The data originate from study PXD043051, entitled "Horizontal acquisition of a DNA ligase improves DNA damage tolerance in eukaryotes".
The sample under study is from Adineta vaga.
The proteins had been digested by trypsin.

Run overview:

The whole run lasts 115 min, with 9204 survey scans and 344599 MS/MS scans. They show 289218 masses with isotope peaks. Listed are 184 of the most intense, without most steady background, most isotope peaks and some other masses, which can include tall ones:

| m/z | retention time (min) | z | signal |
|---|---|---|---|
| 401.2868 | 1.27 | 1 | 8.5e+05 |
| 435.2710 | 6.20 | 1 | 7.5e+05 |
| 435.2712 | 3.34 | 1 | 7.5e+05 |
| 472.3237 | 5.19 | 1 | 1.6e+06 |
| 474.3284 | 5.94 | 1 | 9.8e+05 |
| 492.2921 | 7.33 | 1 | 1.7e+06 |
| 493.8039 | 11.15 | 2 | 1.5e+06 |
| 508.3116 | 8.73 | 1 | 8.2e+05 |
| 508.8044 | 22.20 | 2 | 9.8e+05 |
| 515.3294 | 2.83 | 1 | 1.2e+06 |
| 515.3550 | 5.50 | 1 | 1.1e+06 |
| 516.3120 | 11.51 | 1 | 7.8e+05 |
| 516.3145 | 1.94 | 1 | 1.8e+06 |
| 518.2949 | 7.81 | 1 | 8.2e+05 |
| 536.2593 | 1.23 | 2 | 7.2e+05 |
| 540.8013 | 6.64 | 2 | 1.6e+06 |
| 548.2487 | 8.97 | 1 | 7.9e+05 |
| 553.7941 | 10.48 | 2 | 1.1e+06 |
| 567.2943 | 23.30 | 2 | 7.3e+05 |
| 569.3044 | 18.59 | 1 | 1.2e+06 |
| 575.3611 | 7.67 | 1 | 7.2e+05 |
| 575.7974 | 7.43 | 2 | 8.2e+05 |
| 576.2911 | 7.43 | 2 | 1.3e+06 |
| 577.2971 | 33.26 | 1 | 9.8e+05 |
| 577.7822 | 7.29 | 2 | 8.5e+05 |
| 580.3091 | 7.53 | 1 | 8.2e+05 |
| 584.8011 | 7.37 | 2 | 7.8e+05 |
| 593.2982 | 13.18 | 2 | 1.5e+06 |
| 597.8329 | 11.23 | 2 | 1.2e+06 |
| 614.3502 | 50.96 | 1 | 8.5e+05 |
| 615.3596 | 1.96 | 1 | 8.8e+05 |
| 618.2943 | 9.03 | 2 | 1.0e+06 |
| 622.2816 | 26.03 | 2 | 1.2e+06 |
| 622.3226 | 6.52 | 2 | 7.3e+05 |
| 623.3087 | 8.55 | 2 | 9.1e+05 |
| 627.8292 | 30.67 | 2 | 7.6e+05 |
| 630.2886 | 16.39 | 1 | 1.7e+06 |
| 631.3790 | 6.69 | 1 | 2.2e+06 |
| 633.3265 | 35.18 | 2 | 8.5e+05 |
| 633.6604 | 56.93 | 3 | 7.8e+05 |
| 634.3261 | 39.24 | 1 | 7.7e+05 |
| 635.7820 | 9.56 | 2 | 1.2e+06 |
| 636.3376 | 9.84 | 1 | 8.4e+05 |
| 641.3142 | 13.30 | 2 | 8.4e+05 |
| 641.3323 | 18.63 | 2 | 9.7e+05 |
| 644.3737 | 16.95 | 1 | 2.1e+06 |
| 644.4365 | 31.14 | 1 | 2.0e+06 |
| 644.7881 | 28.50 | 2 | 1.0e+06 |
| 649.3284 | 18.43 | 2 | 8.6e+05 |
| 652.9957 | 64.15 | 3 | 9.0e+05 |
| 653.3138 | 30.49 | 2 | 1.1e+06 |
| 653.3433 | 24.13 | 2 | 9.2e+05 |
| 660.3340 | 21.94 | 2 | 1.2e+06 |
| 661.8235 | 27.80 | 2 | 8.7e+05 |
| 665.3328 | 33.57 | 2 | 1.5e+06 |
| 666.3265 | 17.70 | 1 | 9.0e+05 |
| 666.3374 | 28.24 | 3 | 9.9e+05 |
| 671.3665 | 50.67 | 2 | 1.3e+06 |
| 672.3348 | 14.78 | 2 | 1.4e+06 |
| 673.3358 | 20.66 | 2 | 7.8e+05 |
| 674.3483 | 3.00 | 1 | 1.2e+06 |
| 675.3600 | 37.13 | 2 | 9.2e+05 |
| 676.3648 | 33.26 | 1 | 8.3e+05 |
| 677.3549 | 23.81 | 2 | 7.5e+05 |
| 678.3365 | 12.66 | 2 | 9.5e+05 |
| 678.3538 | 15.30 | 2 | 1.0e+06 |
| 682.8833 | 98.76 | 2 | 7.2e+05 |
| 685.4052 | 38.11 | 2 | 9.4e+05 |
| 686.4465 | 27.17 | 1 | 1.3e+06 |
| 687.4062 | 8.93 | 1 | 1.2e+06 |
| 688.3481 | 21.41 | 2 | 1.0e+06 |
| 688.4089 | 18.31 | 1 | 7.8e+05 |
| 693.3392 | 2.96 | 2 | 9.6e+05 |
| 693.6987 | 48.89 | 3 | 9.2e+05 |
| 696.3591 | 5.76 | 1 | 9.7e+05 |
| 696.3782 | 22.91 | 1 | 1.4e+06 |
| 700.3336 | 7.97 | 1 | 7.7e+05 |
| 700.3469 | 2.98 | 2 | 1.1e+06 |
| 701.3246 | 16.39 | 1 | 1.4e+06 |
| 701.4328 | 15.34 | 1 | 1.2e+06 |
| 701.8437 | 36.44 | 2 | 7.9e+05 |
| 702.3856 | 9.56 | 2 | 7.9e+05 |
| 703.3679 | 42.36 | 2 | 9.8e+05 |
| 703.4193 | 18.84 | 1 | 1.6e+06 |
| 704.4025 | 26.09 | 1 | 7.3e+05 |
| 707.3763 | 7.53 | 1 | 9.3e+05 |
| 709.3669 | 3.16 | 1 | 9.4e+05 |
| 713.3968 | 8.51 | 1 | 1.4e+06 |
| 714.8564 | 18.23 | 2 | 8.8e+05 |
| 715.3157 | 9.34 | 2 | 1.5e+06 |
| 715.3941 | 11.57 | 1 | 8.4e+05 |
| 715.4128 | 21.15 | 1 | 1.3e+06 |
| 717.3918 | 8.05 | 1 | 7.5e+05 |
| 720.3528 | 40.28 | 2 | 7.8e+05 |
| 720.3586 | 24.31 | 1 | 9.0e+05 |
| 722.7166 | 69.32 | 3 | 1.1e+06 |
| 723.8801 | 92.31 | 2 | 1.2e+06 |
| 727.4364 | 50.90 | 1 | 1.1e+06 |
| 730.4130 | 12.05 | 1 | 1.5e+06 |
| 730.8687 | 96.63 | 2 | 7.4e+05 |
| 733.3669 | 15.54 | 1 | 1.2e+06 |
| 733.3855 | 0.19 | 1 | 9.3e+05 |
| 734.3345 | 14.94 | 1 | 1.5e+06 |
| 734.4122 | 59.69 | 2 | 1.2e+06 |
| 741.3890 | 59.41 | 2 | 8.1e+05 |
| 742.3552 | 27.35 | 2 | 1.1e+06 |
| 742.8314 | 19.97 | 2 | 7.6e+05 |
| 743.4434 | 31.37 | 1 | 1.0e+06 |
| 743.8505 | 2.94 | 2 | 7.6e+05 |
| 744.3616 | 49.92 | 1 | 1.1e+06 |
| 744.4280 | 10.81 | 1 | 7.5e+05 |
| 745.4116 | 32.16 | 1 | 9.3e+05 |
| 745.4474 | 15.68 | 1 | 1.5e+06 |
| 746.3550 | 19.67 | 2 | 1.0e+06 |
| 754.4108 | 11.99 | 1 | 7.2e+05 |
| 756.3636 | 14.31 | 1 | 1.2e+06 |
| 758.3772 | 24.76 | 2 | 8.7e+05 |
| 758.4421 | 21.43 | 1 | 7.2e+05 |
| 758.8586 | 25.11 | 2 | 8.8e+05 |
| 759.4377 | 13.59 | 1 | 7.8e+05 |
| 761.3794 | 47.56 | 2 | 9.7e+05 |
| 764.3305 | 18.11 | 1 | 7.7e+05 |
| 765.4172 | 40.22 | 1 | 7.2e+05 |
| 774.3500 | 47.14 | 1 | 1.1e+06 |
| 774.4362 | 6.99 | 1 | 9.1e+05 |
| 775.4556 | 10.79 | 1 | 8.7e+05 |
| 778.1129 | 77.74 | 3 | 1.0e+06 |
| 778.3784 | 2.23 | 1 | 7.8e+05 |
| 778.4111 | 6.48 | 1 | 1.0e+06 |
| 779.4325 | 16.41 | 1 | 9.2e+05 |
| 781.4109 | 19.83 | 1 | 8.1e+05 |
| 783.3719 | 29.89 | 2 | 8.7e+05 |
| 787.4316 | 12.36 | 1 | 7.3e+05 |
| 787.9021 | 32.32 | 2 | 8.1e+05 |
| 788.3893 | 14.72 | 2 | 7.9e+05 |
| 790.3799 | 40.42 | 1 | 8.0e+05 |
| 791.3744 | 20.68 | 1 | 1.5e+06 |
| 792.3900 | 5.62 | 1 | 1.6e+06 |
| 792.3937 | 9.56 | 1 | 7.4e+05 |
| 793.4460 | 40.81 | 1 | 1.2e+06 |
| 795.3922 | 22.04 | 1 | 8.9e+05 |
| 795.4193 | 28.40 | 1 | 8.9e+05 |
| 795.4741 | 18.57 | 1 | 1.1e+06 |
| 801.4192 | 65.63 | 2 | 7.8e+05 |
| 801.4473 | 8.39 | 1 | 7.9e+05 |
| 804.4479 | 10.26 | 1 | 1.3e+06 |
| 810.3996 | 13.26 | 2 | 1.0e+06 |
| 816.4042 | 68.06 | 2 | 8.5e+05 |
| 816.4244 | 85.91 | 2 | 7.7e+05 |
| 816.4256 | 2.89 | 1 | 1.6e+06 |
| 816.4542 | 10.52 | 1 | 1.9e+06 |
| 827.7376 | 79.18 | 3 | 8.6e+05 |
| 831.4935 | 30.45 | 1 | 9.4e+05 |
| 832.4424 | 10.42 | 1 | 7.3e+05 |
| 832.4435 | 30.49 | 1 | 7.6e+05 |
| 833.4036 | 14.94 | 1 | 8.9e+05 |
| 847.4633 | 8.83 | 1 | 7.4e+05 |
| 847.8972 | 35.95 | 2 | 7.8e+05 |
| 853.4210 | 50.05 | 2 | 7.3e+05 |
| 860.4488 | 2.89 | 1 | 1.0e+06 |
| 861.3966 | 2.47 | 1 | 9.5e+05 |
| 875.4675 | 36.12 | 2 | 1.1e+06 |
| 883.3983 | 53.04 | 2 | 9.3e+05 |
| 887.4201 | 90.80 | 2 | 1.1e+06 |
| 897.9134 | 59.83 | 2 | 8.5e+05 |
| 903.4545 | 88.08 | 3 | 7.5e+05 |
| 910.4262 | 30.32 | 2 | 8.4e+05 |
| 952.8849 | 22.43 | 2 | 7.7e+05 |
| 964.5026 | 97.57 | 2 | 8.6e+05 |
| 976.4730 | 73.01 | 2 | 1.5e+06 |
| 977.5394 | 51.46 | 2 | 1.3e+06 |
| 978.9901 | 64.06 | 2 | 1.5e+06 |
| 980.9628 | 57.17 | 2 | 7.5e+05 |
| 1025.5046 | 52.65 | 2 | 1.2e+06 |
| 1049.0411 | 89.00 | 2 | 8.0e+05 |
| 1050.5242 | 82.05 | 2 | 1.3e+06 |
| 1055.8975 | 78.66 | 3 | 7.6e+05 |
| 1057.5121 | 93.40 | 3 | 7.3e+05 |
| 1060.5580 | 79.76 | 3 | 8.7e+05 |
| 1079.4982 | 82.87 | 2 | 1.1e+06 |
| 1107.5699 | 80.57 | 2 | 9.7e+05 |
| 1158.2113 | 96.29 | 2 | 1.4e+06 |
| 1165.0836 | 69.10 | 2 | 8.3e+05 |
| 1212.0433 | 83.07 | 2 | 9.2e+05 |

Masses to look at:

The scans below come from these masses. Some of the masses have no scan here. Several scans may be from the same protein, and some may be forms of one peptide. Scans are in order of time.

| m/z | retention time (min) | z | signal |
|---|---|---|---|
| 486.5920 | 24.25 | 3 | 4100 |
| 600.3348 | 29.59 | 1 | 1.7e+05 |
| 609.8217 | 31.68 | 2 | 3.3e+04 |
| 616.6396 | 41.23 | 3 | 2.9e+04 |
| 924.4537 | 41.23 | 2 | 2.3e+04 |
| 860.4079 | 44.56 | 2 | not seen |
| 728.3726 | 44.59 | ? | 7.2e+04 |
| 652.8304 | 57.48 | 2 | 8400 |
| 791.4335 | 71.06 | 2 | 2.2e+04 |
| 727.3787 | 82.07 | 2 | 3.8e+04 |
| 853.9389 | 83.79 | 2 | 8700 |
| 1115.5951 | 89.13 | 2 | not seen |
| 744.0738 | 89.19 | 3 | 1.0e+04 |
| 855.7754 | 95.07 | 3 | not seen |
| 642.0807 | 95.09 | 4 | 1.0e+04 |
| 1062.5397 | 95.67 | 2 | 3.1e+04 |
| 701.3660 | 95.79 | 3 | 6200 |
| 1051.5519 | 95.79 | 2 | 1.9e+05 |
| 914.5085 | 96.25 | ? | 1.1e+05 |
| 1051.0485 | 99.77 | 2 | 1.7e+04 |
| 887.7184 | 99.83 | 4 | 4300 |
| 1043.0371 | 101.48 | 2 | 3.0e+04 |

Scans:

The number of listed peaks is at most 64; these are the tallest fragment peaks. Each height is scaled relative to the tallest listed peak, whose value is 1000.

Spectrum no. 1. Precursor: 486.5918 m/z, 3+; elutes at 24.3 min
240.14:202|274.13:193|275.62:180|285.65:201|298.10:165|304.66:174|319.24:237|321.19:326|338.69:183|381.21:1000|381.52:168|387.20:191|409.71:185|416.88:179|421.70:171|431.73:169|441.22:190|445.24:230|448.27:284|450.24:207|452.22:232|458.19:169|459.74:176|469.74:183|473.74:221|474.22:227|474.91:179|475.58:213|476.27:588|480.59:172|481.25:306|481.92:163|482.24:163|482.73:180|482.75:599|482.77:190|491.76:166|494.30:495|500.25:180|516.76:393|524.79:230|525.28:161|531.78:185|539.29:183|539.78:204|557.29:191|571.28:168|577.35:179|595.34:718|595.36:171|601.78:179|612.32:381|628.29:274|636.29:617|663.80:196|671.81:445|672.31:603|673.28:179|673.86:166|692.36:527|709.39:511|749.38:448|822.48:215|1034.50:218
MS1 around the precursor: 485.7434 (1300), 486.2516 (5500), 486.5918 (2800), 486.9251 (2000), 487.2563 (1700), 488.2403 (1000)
ID: (pyro)-QKVHC(cam)LNTLFSK
Certainty: confident, 99%
Source protein: RNA helicase (XAT740_LOCUS57654, A0A816FSI2, Adineta ricciae)
Peak assignments:
- 381.21: y3
- 595.34: y5
- 636.29: b5
- 482.75: y8-H2O++
- 476.27: b4
- 692.36: y6-NH3
- 709.39: y6
- 494.30: y4
- 749.38: b6
- 321.19: b3-H2O
- 448.27: a4
- 474.22: b8-NH3++
- 473.74: b8-H2O++
- 822.48: y7
- 240.14: b2
- 539.29: b9++
- 482.73: b8++
- 480.59: prec-H2O+++
- 491.76: y8++
- 673.86: y11++
- 298.10: internal HC(cam)

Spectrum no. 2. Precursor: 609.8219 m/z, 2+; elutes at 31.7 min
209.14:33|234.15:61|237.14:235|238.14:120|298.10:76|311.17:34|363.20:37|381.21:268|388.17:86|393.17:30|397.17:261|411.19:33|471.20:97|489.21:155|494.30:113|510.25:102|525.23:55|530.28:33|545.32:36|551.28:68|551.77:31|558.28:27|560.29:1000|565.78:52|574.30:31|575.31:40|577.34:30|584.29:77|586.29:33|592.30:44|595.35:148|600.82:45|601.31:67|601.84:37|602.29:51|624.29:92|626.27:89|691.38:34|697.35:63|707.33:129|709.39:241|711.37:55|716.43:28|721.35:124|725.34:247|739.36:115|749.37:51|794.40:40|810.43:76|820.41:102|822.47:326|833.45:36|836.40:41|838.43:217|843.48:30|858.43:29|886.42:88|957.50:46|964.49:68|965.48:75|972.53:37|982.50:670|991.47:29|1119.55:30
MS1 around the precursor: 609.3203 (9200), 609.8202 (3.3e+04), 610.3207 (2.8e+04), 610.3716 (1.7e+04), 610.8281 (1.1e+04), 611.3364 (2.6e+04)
Against scan 1, this peptide measures about 239.12 Da lighter. Recurring here: scan 1's y3, y4, y5, y6 and y7. Shifted by that mass: that scan's b4 to 237.14 (b2 here), b5 to 397.17 (b3 here), b6 to 510.25 (b4 here).
ID: VHC(cam)LNTLFSK
Certainty: confident, 99%
Source protein: RNA helicase (XAT740_LOCUS57654, A0A816FSI2, Adineta ricciae)
Peak assignments:
- 560.29: y9++
- 982.50: y8
- 822.47: y7
- 381.21: y3
- 397.17: b3
- 725.34: b6
- 709.39: y6
- 237.14: b2
- 838.43: b7
- 489.21: internal C(cam)LNT
- 595.35: y5
- 707.33: b6-H2O
- 494.30: y4
- 820.41: b7-H2O
- 510.25: b4
- 624.29: b5
- 388.17: internal C(cam)LN
- 298.10: internal HC(cam)
- 810.43: a7
- 965.48: y8-NH3
- 964.49: y8-H2O
- 551.28: y9-H2O++
- 601.31: prec-NH3++
- 697.35: a6
- 234.15: y2
- 525.23: internal HC(cam)LN
- 600.82: prec-H2O++
- 363.20: y3-H2O
- 691.38: y6-H2O
- 209.14: a2
- 551.77: y9-NH3++
- 577.34: y5-H2O
- 1119.55: y9

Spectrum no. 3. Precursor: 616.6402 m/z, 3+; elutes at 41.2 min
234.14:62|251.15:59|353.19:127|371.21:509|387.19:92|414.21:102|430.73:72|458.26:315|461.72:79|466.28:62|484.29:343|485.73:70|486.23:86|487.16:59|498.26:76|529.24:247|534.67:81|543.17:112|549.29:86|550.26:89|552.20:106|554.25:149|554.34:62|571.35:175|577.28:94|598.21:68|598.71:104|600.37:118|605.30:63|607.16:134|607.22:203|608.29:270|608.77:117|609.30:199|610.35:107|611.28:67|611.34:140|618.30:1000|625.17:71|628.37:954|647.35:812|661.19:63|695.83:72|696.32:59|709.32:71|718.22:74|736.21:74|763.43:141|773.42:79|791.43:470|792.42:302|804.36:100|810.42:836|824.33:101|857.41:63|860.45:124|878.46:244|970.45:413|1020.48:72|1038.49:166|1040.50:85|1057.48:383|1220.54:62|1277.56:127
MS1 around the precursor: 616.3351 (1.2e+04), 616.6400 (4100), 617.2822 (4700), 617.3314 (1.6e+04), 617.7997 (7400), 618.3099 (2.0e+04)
ID: KITDLGYSC(cam)YYIHSK
Certainty: confident, 99%
Source protein: RNA helicase (XAT740_LOCUS57654, A0A816FSI2, Adineta ricciae)
Peak assignments:
- 628.37: b6
- 810.42: y6
- 647.35: y5
- 371.21: y3
- 791.43: b7
- 970.45: y7
- 1057.48: y8
- 484.29: y4
- 458.26: b4
- 529.24: y8++
- 878.46: b8
- 571.35: b5
- 1038.49: b9
- 763.43: a7
- 611.34: b6-NH3
- 1277.56: y10
- 353.19: y3-H2O
- 860.45: b8-H2O
- 600.37: a6
- 610.35: b6-H2O
- 414.21: internal YIH
- 577.28: internal YYIH
- 387.19: internal TDLG
- 486.23: y7++ isotope
- 773.42: b7-H2O
- 695.83: y11++
- 1020.48: b9-H2O
- 430.73: b8-H2O++
- 485.73: y7++
- 1220.54: y9
- 466.28: y4-H2O
- 234.14: y2
- 251.15: internal IH
- 487.16: internal C(cam)YY

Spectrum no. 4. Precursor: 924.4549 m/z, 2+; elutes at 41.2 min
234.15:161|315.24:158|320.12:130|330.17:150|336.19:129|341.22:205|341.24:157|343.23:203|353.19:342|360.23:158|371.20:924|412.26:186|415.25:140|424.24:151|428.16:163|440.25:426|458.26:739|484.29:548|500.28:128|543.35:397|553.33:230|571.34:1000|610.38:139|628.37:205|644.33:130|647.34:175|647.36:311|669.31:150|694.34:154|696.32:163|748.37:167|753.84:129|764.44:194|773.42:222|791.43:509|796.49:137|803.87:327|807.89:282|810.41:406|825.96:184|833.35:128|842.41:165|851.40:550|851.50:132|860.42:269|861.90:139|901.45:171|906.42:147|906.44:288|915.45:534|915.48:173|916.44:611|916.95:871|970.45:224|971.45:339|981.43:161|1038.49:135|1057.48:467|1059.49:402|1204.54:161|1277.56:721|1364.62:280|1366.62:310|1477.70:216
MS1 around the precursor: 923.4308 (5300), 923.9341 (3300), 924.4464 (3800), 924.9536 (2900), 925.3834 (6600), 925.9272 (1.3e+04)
The same neutral mass as scan 3, at another charge and at about the same time. Recurring here: scan 3's y2, y3, y4, y5, y6, y7, y8 and y10.
ID: KITDLGYSC(cam)YYIHSK
Certainty: confident, 99%
Source protein: RNA helicase (XAT740_LOCUS57654, A0A816FSI2, Adineta ricciae)
Peak assignments:
- 571.34: b5
- 371.20: y3
- 458.26: b4
- 1277.56: y10
- 851.40: b14++
- 484.29: y4
- 915.45: prec-H2O++
- 791.43: b7
- 1057.48: y8
- 440.25: b4-H2O
- 810.41: y6
- 543.35: a5
- 353.19: y3-H2O
- 803.87: y13++
- 647.36: y5
- 807.89: b13++
- 1364.62: b11
- 860.42: y14++
- 553.33: b5-H2O
- 970.45: y7
- 773.42: b7-H2O
- 1477.70: b12
- 628.37: b6
- 343.23: b3
- 842.41: b14-H2O++
- 234.15: y2
- 315.24: a3
- 1038.49: b9

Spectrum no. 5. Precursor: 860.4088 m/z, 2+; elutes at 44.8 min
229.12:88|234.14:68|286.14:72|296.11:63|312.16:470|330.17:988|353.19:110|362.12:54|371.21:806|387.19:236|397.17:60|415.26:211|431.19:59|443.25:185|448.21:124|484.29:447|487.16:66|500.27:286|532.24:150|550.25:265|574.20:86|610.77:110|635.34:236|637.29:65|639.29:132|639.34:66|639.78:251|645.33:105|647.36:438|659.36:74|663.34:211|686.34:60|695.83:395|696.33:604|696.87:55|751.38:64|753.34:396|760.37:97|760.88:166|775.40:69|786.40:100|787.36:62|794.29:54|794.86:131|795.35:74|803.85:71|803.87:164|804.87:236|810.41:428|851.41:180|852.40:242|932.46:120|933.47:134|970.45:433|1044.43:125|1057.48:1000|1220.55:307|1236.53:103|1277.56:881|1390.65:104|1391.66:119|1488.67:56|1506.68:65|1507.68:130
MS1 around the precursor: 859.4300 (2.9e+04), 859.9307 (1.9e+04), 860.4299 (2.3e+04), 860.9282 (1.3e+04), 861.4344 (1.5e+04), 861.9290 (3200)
Compared with scan 4, this peptide measures about 128.09 Da lighter. Shared peaks include scan 4's y3, y4, y5, y6, y7, y8, y10 and y13++. Moved by the same mass: scan 4's b4 to 330.17 (b3 here), b5 to 443.25 (b4 here), b6 to 500.27 (b5 here), b7 to 663.34 (b6 here), b11 to 1236.53 (b10 here).
ID: ITDLGYSC(cam)YYIHSK
Certainty: confident, 99%
Source protein: RNA helicase (XAT740_LOCUS57654, A0A816FSI2, Adineta ricciae)
Peak assignments:
- 1057.48: y8
- 330.17: b3
- 1277.56: y10
- 371.21: y3
- 696.33: y11++ isotope
- 312.16: b3-H2O
- 484.29: y4
- 647.36: y5
- 970.45: y7
- 810.41: y6
- 753.34: y12++
- 695.83: y11++
- 1220.55: y9
- 500.27: b5
- 635.34: a6
- 387.19: internal TDLG
- 415.26: a4
- 663.34: b6
- 443.25: b4
- 851.41: prec-H2O++
- 803.87: y13++
- 639.29: y10++
- 794.86: y13-H2O++
- 1391.66: y11 isotope
- 353.19: y3-H2O
- 610.77: y9++
- 645.33: b6-H2O
- 1390.65: y11
- 1236.53: b10
- 229.12: internal DL
- 795.35: y13-NH3++
- 286.14: internal DLG
- 234.14: y2
- 787.36: b13++
- 1488.67: y12-NH3

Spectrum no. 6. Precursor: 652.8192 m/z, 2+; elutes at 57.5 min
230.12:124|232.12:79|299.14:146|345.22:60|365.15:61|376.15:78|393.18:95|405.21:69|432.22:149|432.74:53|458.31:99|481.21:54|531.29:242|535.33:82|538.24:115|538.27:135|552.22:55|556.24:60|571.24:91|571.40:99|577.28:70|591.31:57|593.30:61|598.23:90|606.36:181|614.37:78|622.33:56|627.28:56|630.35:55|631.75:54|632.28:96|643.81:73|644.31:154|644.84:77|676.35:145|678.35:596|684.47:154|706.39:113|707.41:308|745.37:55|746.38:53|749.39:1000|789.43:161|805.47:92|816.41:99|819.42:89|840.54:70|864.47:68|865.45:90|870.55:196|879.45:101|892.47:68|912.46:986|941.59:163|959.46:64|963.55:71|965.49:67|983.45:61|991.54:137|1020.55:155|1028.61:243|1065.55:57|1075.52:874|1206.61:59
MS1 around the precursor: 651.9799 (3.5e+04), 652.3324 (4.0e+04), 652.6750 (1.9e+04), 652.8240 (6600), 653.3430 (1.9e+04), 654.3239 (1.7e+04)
ID: TQYYAFVQER
Certainty: confident, 99%
Source protein: RNA helicase (XAT740_LOCUS57654, A0A816FSI2, Adineta ricciae)
Peak assignments:
- 749.39: y6
- 912.46: y7
- 1075.52: y8
- 678.35: y5
- 531.29: y4
- 644.31: prec-NH3++
- 432.22: y3
- 538.27: y8++
- 230.12: b2
- 538.24: b4-H2O
- 393.18: b3
- 376.15: b3-NH3
- 643.81: prec-H2O++
- 983.45: b8-H2O
- 556.24: b4
- 627.28: b5

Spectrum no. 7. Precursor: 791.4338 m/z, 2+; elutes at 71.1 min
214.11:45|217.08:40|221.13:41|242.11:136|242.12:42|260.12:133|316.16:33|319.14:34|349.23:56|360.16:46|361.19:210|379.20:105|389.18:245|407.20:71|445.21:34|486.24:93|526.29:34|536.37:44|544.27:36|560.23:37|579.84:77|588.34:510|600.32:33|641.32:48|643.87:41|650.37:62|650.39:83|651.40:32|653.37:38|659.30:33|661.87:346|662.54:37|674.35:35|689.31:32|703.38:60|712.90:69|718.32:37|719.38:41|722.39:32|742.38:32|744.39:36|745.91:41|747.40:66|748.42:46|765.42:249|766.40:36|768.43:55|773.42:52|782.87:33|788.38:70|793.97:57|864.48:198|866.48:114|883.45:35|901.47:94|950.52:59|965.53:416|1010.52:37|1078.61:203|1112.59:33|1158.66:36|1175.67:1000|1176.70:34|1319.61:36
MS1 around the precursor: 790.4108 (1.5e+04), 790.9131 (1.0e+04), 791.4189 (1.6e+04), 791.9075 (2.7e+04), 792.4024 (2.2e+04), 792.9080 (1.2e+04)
ID: SATFPLTVDDFIKK
Certainty: confident, 99%
Source protein: RNA helicase (XAT740_LOCUS57654, A0A816FSI2, Adineta ricciae)
Peak assignments:
- 1175.67: y10
- 588.34: y10++
- 965.53: y8
- 661.87: y11++
- 765.42: y6
- 389.18: b4-H2O
- 1078.61: y9
- 864.48: y7
- 242.11: b3-H2O
- 260.12: b3
- 379.20: a4
- 486.24: b5-H2O
- 650.39: y5
- 407.20: b4
- 747.40: y6-H2O
- 703.38: y12-H2O++
- 641.32: internal PLTVDD
- 526.29: internal PLTVD

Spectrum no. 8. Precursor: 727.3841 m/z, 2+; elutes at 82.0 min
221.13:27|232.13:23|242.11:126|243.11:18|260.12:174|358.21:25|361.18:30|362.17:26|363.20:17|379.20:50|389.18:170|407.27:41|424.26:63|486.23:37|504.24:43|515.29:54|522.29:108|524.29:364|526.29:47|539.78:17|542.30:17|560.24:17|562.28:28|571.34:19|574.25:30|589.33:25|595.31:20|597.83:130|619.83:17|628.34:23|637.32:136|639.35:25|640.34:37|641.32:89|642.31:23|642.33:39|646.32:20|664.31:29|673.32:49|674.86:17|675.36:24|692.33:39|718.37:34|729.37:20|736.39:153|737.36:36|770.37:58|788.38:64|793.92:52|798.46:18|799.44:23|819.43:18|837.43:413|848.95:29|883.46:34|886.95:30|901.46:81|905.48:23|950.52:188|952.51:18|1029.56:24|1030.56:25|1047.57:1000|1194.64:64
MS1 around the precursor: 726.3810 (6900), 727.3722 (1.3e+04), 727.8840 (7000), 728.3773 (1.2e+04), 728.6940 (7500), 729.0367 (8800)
Relative to scan 7, this peptide measures about 128.10 Da lighter. Recurring here: that scan's b3. Moved by the same mass: scan 7's y5 to 522.29 (y4 here), y6 to 637.32 (y5 here), y7 to 736.39 (y6 here), y8 to 837.43 (y7 here), y9 to 950.52 (y8 here).
ID: SATFPLTVDDFIK
Certainty: confident, 99%
Source protein: RNA helicase (XAT740_LOCUS57654, A0A816FSI2, Adineta ricciae)
Peak assignments:
- 1047.57: y9
- 837.43: y7
- 524.29: y9++
- 950.52: y8
- 260.12: b3
- 389.18: b4-H2O
- 736.39: y6
- 637.32: y5
- 597.83: y10++
- 242.11: b3-H2O
- 522.29: y4
- 641.32: internal PLTVDD
- 1194.64: y10
- 515.29: y9-H2O++
- 526.29: internal PLTVD
- 504.24: b5
- 407.27: y3
- 486.23: b5-H2O
- 718.37: b7
- 358.21: internal FPL
- 1030.56: y9-NH3
- 639.35: y11-H2O++
- 675.36: y12-NH3++
- 1029.56: y9-H2O
- 232.13: a3
- 799.44: b8-H2O
- 819.43: y7-H2O
- 674.86: y12-H2O++

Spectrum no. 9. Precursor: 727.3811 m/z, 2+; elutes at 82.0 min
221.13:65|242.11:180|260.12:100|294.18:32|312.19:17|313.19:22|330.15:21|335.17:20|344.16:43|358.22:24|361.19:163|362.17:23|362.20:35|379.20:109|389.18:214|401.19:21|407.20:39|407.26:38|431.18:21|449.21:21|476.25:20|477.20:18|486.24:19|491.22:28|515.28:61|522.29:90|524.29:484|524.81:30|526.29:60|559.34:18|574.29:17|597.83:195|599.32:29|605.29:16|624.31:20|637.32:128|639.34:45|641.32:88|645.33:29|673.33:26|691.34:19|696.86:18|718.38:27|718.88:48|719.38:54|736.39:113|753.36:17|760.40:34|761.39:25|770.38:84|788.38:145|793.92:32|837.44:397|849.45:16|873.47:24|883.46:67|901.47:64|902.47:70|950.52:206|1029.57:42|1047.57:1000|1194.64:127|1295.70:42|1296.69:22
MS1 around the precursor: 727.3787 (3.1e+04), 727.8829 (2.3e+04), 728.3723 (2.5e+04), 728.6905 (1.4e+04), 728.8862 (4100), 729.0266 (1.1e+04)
The same precursor as scan 8 and at about the same time. Shared peaks include that scan's y5, y6, y7, y8, y9, y9++, y10 and y10++.
ID: SATFPLTVDDFIK
Certainty: confident, 99%
Source protein: RNA helicase (XAT740_LOCUS57654, A0A816FSI2, Adineta ricciae)
Peak assignments:
- 1047.57: y9
- 524.29: y9++
- 837.44: y7
- 389.18: b4-H2O
- 950.52: y8
- 597.83: y10++
- 242.11: b3-H2O
- 637.32: y5
- 1194.64: y10
- 736.39: y6
- 379.20: a4
- 260.12: b3
- 522.29: y4
- 641.32: internal PLTVDD
- 515.28: y9-H2O++
- 526.29: internal PLTVD
- 719.38: prec-NH3++ isotope
- 718.88: prec-NH3++
- 639.34: y11-H2O++
- 1029.57: y9-H2O
- 1295.70: y11
- 407.20: b4
- 407.26: y3
- 294.18: internal PLT-H2O
- 599.32: b6-H2O
- 491.22: internal DDFI
- 718.38: b7
- 358.22: internal FPL
- 431.18: internal TVDD
- 486.24: b5-H2O
- 312.19: internal PLT

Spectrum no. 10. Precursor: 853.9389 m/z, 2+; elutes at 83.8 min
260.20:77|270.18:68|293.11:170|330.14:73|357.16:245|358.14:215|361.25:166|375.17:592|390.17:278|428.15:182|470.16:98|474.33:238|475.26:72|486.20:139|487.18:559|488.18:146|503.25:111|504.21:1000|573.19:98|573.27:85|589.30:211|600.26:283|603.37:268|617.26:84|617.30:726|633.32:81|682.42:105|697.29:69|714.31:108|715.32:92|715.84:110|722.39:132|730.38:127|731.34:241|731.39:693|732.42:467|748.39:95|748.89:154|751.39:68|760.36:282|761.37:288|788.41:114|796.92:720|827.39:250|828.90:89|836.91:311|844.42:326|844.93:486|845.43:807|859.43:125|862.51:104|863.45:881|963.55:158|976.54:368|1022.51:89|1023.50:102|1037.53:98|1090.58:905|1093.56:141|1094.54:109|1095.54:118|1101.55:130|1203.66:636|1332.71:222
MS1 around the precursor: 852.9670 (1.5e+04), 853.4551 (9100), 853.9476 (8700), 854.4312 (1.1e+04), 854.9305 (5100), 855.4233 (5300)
ID: NPYEINLMEELTLK
Certainty: confident, 99%
Source protein: RNA helicase (XAT740_LOCUS57654, A0A816FSI2, Adineta ricciae)
Peak assignments:
- 504.21: b4
- 1090.58: y9
- 863.45: y7
- 845.43: prec-NH3++
- 617.30: b5
- 796.92: y13++
- 1203.66: y10
- 375.17: b3
- 487.18: b4-NH3
- 844.93: prec-H2O++
- 732.42: y6
- 976.54: y8
- 844.42: b7
- 600.26: b5-NH3
- 390.17: internal PYE
- 603.37: y5
- 827.39: b7-NH3
- 357.16: b3-H2O
- 731.34: b6
- 474.33: y4
- 1332.71: y11
- 358.14: b3-NH3
- 589.30: a5
- 293.11: internal YE
- 361.25: y3
- 748.89: y12++ isotope
- 486.20: b4-H2O
- 730.38: internal PYEINL
- 788.41: y13-NH3++
- 714.31: b6-NH3
- 748.39: y12++
- 260.20: y2

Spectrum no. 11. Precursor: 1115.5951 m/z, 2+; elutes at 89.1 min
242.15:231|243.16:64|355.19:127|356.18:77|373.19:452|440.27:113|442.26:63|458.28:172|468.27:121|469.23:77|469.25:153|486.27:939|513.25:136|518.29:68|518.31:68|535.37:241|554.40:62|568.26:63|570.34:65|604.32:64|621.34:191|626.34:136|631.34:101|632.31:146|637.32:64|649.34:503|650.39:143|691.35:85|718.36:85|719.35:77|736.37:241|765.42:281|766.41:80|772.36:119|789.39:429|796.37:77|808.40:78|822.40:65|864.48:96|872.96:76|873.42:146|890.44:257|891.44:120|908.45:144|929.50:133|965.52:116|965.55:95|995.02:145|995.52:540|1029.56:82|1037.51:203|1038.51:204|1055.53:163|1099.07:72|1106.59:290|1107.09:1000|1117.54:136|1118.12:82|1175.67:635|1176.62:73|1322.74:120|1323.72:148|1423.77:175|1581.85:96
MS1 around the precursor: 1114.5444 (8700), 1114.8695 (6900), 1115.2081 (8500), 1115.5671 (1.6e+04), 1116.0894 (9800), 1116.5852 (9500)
Compared with scan 7, the neutral mass is about 648.32 Da heavier. The peaks in common include scan 7's y5, y6, y7, y8 and y10. Moved by the same mass: that scan's b3 to 908.45 (b8 here), b4 to 1055.53 (b9 here).
ID: QIMLYSATFPLTVDDFIKK
Certainty: confident, 99%
Source protein: RNA helicase (XAT740_LOCUS57654, A0A816FSI2, Adineta ricciae)
Peak assignments:
- 1107.09: prec-NH3++
- 486.27: b4
- 1175.67: y10
- 649.34: b5
- 373.19: b3
- 789.39: b7-H2O
- 1106.59: prec-H2O++
- 765.42: y6
- 890.44: b8-H2O
- 535.37: y4
- 736.37: b6
- 242.15: b2
- 1038.51: b9-NH3
- 1037.51: b9-H2O
- 621.34: a5
- 1423.77: y12
- 458.28: a4
- 1055.53: b9
- 469.25: b4-NH3
- 632.31: b5-NH3
- 995.02: y17++
- 908.45: b8
- 650.39: y5
- 929.50: y16++
- 355.19: b3-H2O
- 468.27: b4-H2O
- 891.44: b8-NH3
- 1322.74: y11
- 965.52: y8
- 631.34: b5-H2O
- 864.48: y7
- 1581.85: y14
- 718.36: b6-H2O
- 719.35: b6-NH3
- 872.96: y15++

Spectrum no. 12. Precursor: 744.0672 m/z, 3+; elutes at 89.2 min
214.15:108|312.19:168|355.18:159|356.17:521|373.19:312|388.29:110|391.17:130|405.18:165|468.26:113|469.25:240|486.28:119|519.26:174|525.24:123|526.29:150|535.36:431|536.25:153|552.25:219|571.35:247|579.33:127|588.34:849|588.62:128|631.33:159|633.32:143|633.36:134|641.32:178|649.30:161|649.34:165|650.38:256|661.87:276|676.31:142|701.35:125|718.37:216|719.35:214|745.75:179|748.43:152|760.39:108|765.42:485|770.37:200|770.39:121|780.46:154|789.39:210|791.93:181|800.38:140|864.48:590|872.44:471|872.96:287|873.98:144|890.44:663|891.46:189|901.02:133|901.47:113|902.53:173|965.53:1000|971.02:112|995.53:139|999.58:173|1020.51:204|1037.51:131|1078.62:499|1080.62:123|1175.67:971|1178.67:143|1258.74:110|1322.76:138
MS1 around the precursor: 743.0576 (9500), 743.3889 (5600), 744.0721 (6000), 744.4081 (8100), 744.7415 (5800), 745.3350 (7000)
Same neutral mass as scan 11, in a different charge state and at about the same time. Recurring here: scan 11's y4, y5, y6, y7, y8, y10, y11 and y15++.
ID: QIMLYSATFPLTVDDFIKK
Certainty: confident, 99%
Source protein: RNA helicase (XAT740_LOCUS57654, A0A816FSI2, Adineta ricciae)
Peak assignments:
- 965.53: y8
- 1175.67: y10
- 588.34: y10++
- 890.44: b8-H2O
- 864.48: y7
- 356.17: b3-NH3
- 1078.62: y9
- 765.42: y6
- 535.36: y4
- 373.19: b3
- 872.96: y15++
- 661.87: y11++
- 650.38: y5
- 469.25: b4-NH3
- 718.37: b6-H2O
- 719.35: b6-NH3
- 789.39: b7-H2O
- 641.32: internal PLTVDD
- 312.19: internal PLT
- 649.34: b5
- 355.18: b3-H2O
- 631.33: b5-H2O
- 1322.76: y11
- 633.36: y5-NH3
- 1037.51: b9-H2O
- 579.33: y10-H2O++
- 486.28: b4
- 468.26: b4-H2O
- 388.29: y3
- 214.15: a2

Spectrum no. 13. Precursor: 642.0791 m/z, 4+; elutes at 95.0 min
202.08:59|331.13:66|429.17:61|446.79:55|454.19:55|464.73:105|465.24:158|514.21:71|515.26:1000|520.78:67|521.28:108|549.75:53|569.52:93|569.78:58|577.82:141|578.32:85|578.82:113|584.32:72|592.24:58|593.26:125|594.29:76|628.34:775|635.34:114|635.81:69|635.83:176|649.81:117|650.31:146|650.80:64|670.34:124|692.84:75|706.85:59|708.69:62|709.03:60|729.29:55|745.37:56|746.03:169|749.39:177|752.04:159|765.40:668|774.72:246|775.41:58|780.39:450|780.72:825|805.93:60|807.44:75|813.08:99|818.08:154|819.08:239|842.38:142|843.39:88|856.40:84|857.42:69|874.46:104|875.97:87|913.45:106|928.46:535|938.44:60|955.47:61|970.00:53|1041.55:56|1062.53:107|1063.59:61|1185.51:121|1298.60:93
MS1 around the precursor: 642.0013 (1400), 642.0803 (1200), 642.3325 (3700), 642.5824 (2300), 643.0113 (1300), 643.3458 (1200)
ID: LLSQDFNHLLDDLIYHLPQDR
Certainty: fairly confident, 90%
Source protein: RNA helicase (XAT740_LOCUS57654, A0A816FSI2, Adineta ricciae)
Peak assignments:
- 515.26: y4
- 780.72: y19+++ isotope
- 628.34: y5
- 765.40: y6
- 928.46: y7
- 780.39: y19+++
- 749.39: y12++
- 635.83: y10++ isotope
- 818.08: y20+++
- 577.82: y9++
- 670.34: y16+++
- 635.34: y10++
- 521.28: y8++
- 1062.53: y17++
- 464.73: y7++
- 874.46: y14++
- 692.84: y11++
- 514.21: internal DFNH
- 331.13: internal SQD
- 708.69: y17+++
- 955.47: b8
- 805.93: y13++
- 938.44: b8-NH3
- 1041.55: y8

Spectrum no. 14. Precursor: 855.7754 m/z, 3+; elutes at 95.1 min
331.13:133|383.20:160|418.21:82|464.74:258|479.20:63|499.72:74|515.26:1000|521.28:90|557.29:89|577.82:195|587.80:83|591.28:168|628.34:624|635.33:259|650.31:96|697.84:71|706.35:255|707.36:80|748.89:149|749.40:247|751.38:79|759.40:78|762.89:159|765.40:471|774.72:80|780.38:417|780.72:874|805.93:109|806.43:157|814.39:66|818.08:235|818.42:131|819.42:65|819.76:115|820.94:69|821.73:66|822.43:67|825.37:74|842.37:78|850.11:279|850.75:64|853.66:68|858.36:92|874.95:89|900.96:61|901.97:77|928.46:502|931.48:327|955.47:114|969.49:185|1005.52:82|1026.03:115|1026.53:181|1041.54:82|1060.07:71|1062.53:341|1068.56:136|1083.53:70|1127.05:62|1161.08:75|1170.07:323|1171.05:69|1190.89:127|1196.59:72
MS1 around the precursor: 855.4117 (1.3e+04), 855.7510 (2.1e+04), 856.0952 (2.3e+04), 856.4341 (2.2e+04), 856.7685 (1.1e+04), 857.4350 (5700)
Same neutral mass as scan 13, at another charge and at about the same time. Shared peaks include scan 13's y8++, y9++, y10++, y12++, y13++, y17++, y19+++ and y20+++.
ID: LLSQDFNHLLDDLIYHLPQDR
Certainty: confident, 99%
Source protein: RNA helicase (XAT740_LOCUS57654, A0A816FSI2, Adineta ricciae)
Peak assignments:
- 515.26: y4
- 628.34: y5
- 928.46: y7
- 765.40: y6
- 780.38: y19+++
- 1062.53: y17++
- 931.48: y15++
- 1170.07: y19++
- 850.11: prec-NH3+++
- 635.33: y10++
- 464.74: y7++
- 706.35: b12++
- 749.40: y12++
- 818.08: y20+++
- 577.82: y9++
- 969.49: b16++
- 1026.53: b17++ isotope
- 383.20: y6++
- 762.89: b13++
- 806.43: y13++ isotope
- 1068.56: b9
- 331.13: internal SQD
- 1026.03: b17++
- 955.47: b8
- 805.93: y13++
- 521.28: y8++
- 557.29: b5
- 418.21: y3
- 1041.54: y8
- 1161.08: y19-H2O++
- 697.84: b12-NH3++
- 819.42: b14++
- 900.96: b15++

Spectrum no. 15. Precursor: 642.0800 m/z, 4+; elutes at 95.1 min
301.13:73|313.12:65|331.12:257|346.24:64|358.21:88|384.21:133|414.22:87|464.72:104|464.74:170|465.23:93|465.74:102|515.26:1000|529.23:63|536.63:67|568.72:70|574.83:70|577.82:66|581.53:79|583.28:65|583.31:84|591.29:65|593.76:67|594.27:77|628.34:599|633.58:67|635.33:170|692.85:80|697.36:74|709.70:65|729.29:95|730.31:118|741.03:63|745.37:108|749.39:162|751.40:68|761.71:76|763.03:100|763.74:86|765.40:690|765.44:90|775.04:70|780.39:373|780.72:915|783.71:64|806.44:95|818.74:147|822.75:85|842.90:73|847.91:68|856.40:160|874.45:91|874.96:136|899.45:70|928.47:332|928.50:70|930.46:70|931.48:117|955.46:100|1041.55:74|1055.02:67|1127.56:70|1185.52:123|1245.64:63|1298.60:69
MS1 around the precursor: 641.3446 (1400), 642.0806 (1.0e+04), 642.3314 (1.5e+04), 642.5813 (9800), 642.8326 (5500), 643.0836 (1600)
Same precursor as scan 13 and at about the same time. Recurring here: scan 13's y7++, y8, y9++, y10++, y11++, y12++, y14++ and y19+++.
ID: LLSQDFNHLLDDLIYHLPQDR
Certainty: confident, 99%
Source protein: RNA helicase (XAT740_LOCUS57654, A0A816FSI2, Adineta ricciae)
Peak assignments:
- 515.26: y4
- 780.72: y19+++ isotope
- 765.40: y6
- 628.34: y5
- 780.39: y19+++
- 928.47: y7
- 331.12: internal SQD
- 464.74: y7++
- 635.33: y10++
- 749.39: y12++
- 931.48: y15++
- 955.46: b8
- 874.45: y14++
- 583.31: y14+++
- 692.85: y11++
- 1041.55: y8
- 301.13: internal YH
- 577.82: y9++

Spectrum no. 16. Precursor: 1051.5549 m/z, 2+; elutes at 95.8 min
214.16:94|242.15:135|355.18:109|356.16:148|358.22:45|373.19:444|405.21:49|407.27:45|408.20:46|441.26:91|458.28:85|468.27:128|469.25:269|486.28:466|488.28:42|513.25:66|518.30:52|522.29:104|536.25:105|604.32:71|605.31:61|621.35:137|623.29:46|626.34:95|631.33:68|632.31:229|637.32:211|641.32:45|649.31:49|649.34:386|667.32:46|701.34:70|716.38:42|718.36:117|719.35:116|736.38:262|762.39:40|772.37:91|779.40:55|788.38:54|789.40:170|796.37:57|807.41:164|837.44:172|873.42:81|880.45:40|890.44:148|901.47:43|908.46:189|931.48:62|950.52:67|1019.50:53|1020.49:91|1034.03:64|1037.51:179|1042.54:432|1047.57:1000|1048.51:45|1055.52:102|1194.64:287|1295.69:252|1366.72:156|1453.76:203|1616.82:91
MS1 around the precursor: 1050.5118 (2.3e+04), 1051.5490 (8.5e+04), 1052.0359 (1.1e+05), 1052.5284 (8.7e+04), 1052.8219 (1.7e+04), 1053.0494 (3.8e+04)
Compared with scan 11, this peptide measures about 128.08 Da lighter. Recurring here: that scan's b2, b3, b4, b5, b6, b8 and b9. Shifted by that mass: scan 11's y8 to 837.44 (y7 here), y10 to 1047.57 (y9 here), y11 to 1194.64 (y10 here), y12 to 1295.69 (y11 here), y14 to 1453.76 (y13 here).
ID: QIMLYSATFPLTVDDFIK
Certainty: confident, 99%
Source protein: RNA helicase (XAT740_LOCUS57654, A0A816FSI2, Adineta ricciae)
Peak assignments:
- 1047.57: y9
- 486.28: b4
- 373.19: b3
- 1042.54: prec-H2O++
- 649.34: b5
- 1194.64: y10
- 469.25: b4-NH3
- 736.38: b6
- 1295.69: y11
- 632.31: b5-NH3
- 637.32: y5
- 1453.76: y13
- 908.46: b8
- 1037.51: b9-H2O
- 837.44: y7
- 789.40: b7-H2O
- 807.41: b7
- 890.44: b8-H2O
- 356.16: b3-NH3
- 621.35: a5
- 242.15: b2
- 468.27: b4-H2O
- 718.36: b6-H2O
- 719.35: b6-NH3
- 355.18: b3-H2O
- 522.29: y4
- 1055.52: b9
- 214.16: a2
- 1616.82: y14
- 458.28: a4
- 631.33: b5-H2O
- 950.52: y8
- 408.20: internal MLY
- 641.32: internal PLTVDD
- 358.22: internal IML
- 407.27: y3

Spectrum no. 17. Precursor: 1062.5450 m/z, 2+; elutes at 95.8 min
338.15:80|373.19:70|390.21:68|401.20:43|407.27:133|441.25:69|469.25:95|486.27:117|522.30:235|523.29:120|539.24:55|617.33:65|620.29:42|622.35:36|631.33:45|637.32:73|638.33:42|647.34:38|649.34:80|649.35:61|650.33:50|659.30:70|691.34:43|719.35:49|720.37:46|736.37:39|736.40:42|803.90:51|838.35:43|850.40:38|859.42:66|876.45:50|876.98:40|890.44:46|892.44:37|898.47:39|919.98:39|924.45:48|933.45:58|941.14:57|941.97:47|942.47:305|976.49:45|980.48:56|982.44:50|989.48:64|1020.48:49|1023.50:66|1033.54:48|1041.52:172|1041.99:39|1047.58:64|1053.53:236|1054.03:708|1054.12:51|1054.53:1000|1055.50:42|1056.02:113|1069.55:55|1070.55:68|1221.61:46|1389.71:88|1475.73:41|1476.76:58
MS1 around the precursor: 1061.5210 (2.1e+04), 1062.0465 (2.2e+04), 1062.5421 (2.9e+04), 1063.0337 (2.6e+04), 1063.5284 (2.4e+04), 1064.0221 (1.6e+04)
Compared with scan 16, this peptide measures about 21.98 Da heavier. The peaks in common include that scan's b3, b4, b5, b6, y3 and y4. Moved by the same mass: that scan's y5 to 659.30, y7 to 859.42, y9 to 1069.55, y13 to 1475.73.
ID: QIMLYSATFPLTVDDFIK and a sodium ion in place of a proton (+21.982 Da), position not fixed by the fragments
Certainty: fairly confident, 90%
Source protein: RNA helicase (XAT740_LOCUS57654, A0A816FSI2, Adineta ricciae)
Peak assignments:
- 1054.53: prec-NH3++ isotope
- 1054.03: prec-NH3++
- 1053.53: prec-H2O++
- 522.30: y4
- 407.27: y3
- 486.27: b4
- 469.25: b4-NH3
- 649.34: b5
- 373.19: b3
- 659.30: y5
- 1070.55: y9 isotope
- 859.42: y7
- 933.45: y16-NH3++
- 1069.55: y9
- 876.45: y15++
- 650.33: y11-H2O++
- 719.35: b6-NH3
- 941.97: y16++
- 890.44: b8-H2O
- 631.33: b5-H2O
- 1475.73: y13
- 736.37: b6

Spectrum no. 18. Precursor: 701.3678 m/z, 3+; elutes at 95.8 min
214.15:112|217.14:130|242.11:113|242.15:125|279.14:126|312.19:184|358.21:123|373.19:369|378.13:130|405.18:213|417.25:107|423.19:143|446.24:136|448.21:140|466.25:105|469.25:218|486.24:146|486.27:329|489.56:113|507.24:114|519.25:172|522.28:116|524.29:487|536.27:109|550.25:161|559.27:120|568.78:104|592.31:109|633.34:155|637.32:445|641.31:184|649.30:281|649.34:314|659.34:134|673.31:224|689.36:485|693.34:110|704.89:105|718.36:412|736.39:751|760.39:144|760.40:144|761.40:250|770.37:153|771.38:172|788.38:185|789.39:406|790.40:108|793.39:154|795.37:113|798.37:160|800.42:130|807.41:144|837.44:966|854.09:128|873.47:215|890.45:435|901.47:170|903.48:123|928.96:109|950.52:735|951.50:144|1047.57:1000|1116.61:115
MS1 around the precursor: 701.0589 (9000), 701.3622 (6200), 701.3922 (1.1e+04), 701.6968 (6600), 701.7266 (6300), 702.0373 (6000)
Same neutral mass as scan 16, in a different charge state and at about the same time. Recurring here: scan 16's b3, b4, b5, b7, y5, y7, y8 and y9.
ID: QIMLYSATFPLTVDDFIK
Certainty: confident, 99%
Source protein: RNA helicase (XAT740_LOCUS57654, A0A816FSI2, Adineta ricciae)
Peak assignments:
- 1047.57: y9
- 837.44: y7
- 736.39: y6
- 950.52: y8
- 524.29: y9++
- 637.32: y5
- 890.45: b8-H2O
- 718.36: b6-H2O
- 789.39: b7-H2O
- 373.19: b3
- 486.27: b4
- 649.34: b5
- 469.25: b4-NH3
- 312.19: internal PLT
- 807.41: b7
- 423.19: internal YSAT
- 378.13: internal DDF
- 242.15: b2
- 358.21: internal IML
- 214.15: a2

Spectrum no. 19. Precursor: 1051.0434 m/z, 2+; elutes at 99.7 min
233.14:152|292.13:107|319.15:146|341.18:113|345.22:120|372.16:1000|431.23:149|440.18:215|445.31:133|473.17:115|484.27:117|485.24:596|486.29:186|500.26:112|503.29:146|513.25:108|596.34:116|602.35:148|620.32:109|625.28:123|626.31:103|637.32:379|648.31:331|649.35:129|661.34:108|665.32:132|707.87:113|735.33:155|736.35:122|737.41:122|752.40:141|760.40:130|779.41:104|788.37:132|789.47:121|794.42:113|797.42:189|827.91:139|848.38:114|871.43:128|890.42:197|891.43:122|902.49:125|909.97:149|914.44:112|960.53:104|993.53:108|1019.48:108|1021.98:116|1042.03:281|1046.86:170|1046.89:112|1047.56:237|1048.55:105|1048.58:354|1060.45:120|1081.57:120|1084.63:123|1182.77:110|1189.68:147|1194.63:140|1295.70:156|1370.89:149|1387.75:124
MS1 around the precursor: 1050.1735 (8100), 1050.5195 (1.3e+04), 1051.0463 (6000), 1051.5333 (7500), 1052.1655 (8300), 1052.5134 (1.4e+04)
Compared with scan 16, this peptide measures about 1.02 Da lighter. Shared peaks include scan 16's y5, y9, y10 and y11. Moved by the same mass: scan 16's b3 to 372.16, b4 to 485.24, b5 to 648.31.
ID: (pyro)-QIM(ox)LYSATFPLTVDDFIK
Certainty: fairly confident, 90%
Source protein: RNA helicase (XAT740_LOCUS57654, A0A816FSI2, Adineta ricciae)
Peak assignments:
- 372.16: b3
- 485.24: b4
- 637.32: y5
- 648.31: b5
- 1042.03: prec-H2O++
- 1047.56: y9
- 1295.70: y11
- 735.33: b6
- 1194.63: y10
- 788.37: b7-H2O

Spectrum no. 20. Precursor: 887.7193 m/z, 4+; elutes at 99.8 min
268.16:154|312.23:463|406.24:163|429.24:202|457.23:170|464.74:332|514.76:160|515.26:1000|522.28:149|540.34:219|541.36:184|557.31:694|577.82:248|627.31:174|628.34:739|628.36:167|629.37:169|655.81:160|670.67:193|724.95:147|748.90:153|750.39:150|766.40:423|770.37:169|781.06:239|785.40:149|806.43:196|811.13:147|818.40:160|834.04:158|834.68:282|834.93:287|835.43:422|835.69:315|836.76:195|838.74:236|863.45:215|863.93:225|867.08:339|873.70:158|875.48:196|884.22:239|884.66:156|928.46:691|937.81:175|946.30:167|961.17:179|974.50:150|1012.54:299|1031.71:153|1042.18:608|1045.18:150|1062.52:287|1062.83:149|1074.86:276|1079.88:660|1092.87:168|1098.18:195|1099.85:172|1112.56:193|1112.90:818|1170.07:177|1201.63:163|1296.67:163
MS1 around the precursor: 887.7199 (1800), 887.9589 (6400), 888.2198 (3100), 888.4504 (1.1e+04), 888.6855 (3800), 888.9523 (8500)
Relative to scan 14, the neutral mass is about 982.54 Da heavier. Recurring here: that scan's y4, y5, y7, y7++, y9++, y17++ and y19++.
ID: VIVLDEADKLLSQDFNHLLDDLIYHLPQDR
Certainty: fairly confident, 90%
Source protein: RNA helicase (XAT740_LOCUS57654, A0A816FSI2, Adineta ricciae)
Peak assignments:
- 515.26: y4
- 628.34: y5
- 928.46: y7
- 312.23: b3
- 835.43: b15-NH3++
- 464.74: y7++
- 834.93: b15-H2O++
- 1062.52: y17++
- 834.68: y28++++
- 577.82: y9++
- 540.34: b5
- 1112.56: y28+++
- 1170.07: y19++
- 457.23: internal VLDE

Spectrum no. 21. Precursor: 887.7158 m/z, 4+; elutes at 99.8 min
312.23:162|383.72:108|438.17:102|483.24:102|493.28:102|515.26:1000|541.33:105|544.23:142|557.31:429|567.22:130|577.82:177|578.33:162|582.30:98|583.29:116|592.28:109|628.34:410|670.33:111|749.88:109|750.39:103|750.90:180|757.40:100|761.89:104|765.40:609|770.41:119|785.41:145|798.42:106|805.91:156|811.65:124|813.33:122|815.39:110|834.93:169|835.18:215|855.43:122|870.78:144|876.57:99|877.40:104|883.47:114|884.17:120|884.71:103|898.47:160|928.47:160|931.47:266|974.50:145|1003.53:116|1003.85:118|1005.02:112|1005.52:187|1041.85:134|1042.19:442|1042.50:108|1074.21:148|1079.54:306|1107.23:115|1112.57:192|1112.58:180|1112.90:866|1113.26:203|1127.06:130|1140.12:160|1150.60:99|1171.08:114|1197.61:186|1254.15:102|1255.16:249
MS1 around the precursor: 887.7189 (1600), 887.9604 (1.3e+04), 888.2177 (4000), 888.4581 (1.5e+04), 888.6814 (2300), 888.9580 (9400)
Same precursor as scan 20 and at about the same time. The peaks in common include scan 20's b3, y4, y5, y7, y9++ and y28+++.
ID: VIVLDEADKLLSQDFNHLLDDLIYHLPQDR
Certainty: fairly confident, 90%
Source protein: RNA helicase (XAT740_LOCUS57654, A0A816FSI2, Adineta ricciae)
Peak assignments:
- 515.26: y4
- 765.40: y6
- 1042.19: y26+++ isotope
- 628.34: y5
- 1079.54: y27+++
- 931.47: y15++
- 1112.57: y28+++
- 1005.52: y16++ isotope
- 1197.61: b21++
- 577.82: y9++
- 312.23: b3
- 898.47: y22+++
- 928.47: y7
- 1140.12: b20++
- 1041.85: y26+++
- 855.43: b8
- 770.41: b14++
- 883.47: prec-NH3++++
- 1005.02: y16++
- 1254.15: b22++

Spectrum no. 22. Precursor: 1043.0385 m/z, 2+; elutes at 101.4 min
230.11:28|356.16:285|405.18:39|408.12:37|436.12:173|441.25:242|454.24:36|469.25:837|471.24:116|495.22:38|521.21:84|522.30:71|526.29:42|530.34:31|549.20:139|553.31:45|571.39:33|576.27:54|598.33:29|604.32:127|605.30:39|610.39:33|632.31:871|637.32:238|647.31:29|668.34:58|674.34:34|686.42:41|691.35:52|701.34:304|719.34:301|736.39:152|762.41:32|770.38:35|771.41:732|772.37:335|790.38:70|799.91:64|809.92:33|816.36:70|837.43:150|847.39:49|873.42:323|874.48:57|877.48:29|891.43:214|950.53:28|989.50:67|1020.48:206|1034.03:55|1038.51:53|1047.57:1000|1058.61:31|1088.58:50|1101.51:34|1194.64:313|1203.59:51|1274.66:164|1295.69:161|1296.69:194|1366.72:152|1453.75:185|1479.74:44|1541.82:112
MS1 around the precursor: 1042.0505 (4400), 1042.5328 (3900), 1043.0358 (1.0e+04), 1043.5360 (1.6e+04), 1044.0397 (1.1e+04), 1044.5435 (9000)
Compared with scan 19, this peptide measures about 16.01 Da lighter. Recurring here: that scan's y5, y9, y10 and y11. Moved by the same mass: that scan's b5 to 632.31.
ID: (pyro)-QIMLYSATFPLTVDDFIK
Certainty: confident, 99%
Source protein: RNA helicase (XAT740_LOCUS57654, A0A816FSI2, Adineta ricciae)
Peak assignments:
- 1047.57: y9
- 632.31: b5
- 469.25: b4
- 772.37: b7-H2O
- 873.42: b8-H2O
- 1194.64: y10
- 701.34: b6-H2O
- 719.34: b6
- 356.16: b3
- 441.25: a4
- 637.32: y5
- 891.43: b8
- 1020.48: b9-H2O
- 1296.69: y11 isotope
- 1453.75: y13
- 1295.69: y11
- 736.39: y6
- 1366.72: y12
- 837.43: y7
- 604.32: a5
- 522.30: y4
- 790.38: b7
- 799.91: y14-H2O++
- 1034.03: prec-H2O++
- 1038.51: b9
- 691.35: a6
- 526.29: internal PLTVD
- 495.22: internal MLYS
- 950.53: y8

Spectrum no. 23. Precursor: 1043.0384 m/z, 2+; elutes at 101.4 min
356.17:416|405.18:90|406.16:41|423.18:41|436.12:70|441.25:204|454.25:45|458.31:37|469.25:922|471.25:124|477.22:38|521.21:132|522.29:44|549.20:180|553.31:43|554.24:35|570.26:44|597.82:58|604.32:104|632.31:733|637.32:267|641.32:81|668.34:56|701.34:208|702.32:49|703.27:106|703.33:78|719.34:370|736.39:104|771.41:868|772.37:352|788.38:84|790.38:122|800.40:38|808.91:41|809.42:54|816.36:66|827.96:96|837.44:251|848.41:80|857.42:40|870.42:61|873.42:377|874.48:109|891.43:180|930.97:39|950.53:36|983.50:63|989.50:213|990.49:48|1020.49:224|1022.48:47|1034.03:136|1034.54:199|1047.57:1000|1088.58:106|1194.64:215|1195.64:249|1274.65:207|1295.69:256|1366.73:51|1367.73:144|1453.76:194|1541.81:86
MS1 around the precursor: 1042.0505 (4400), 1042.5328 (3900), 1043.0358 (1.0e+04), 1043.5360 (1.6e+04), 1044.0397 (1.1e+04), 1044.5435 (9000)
The same precursor as scan 22 and at about the same time. Shared peaks include scan 22's y6, y7, y8, y9, y10, y11, y12 and y13.
ID: (pyro)-QIMLYSATFPLTVDDFIK
Certainty: confident, 99%
Source protein: RNA helicase (XAT740_LOCUS57654, A0A816FSI2, Adineta ricciae)
Peak assignments:
- 1047.57: y9
- 469.25: b4
- 632.31: b5
- 356.17: b3
- 873.42: b8-H2O
- 719.34: b6
- 772.37: b7-H2O
- 637.32: y5
- 1295.69: y11
- 837.44: y7
- 1195.64: y10 isotope
- 1020.49: b9-H2O
- 1194.64: y10
- 701.34: b6-H2O
- 441.25: a4
- 1034.54: prec-NH3++
- 1453.76: y13
- 891.43: b8
- 1034.03: prec-H2O++
- 790.38: b7
- 604.32: a5
- 736.39: y6
- 641.32: internal PLTVDD
- 597.82: y10++
- 1366.73: y12
- 702.32: b6-NH3
- 522.29: y4
- 808.91: y14++
- 930.97: y16++
- 800.40: y14-NH3++
- 950.53: y8

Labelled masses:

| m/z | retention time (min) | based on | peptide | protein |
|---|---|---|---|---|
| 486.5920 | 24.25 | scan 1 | (pyro)-QKVHC(cam)LNTLFSK | RNA helicase (A0A816FSI2) |
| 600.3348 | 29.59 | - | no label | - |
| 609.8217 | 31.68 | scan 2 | VHC(cam)LNTLFSK | RNA helicase (A0A816FSI2) |
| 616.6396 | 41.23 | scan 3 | KITDLGYSC(cam)YYIHSK | RNA helicase (A0A816FSI2) |
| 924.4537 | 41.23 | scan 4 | KITDLGYSC(cam)YYIHSK | RNA helicase (A0A816FSI2) |
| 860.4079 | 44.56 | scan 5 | ITDLGYSC(cam)YYIHSK | RNA helicase (A0A816FSI2) |
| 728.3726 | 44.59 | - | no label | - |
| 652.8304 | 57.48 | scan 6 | TQYYAFVQER | RNA helicase (A0A816FSI2) |
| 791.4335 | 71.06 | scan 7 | SATFPLTVDDFIKK | RNA helicase (A0A816FSI2) |
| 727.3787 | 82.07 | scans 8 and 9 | SATFPLTVDDFIK | RNA helicase (A0A816FSI2) |
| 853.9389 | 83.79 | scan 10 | NPYEINLMEELTLK | RNA helicase (A0A816FSI2) |
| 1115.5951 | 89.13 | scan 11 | QIMLYSATFPLTVDDFIKK | RNA helicase (A0A816FSI2) |
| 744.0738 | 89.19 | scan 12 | QIMLYSATFPLTVDDFIKK | RNA helicase (A0A816FSI2) |
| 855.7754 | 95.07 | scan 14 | LLSQDFNHLLDDLIYHLPQDR | RNA helicase (A0A816FSI2) |
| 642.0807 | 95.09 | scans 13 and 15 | LLSQDFNHLLDDLIYHLPQDR | RNA helicase (A0A816FSI2) |
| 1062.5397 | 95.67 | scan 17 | QIMLYSATFPLTVDDFIK with a sodium ion in place of a proton (+21.982 Da); the site is not settled | RNA helicase (A0A816FSI2) |
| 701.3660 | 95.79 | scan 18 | QIMLYSATFPLTVDDFIK | RNA helicase (A0A816FSI2) |
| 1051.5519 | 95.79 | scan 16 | QIMLYSATFPLTVDDFIK | RNA helicase (A0A816FSI2) |
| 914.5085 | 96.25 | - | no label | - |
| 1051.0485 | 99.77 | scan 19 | (pyro)-QIM(ox)LYSATFPLTVDDFIK | RNA helicase (A0A816FSI2) |
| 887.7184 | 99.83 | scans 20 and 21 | VIVLDEADKLLSQDFNHLLDDLIYHLPQDR | RNA helicase (A0A816FSI2) |
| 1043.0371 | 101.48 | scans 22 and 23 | (pyro)-QIMLYSATFPLTVDDFIK | RNA helicase (A0A816FSI2) |

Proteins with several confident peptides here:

- Scans 1, 2, 3, 4, 5, 6, 7, 8, 9, 10, 11, 12, 13, 14, 15, 16, 17, 18, 19, 20, 21, 22 and 23: 12 peptides of RNA helicase (XAT740_LOCUS57654, A0A816FSI2, Adineta ricciae). These scans cover residues 234-282, 286-299, 302-323 and 345-359 of its 490 residues.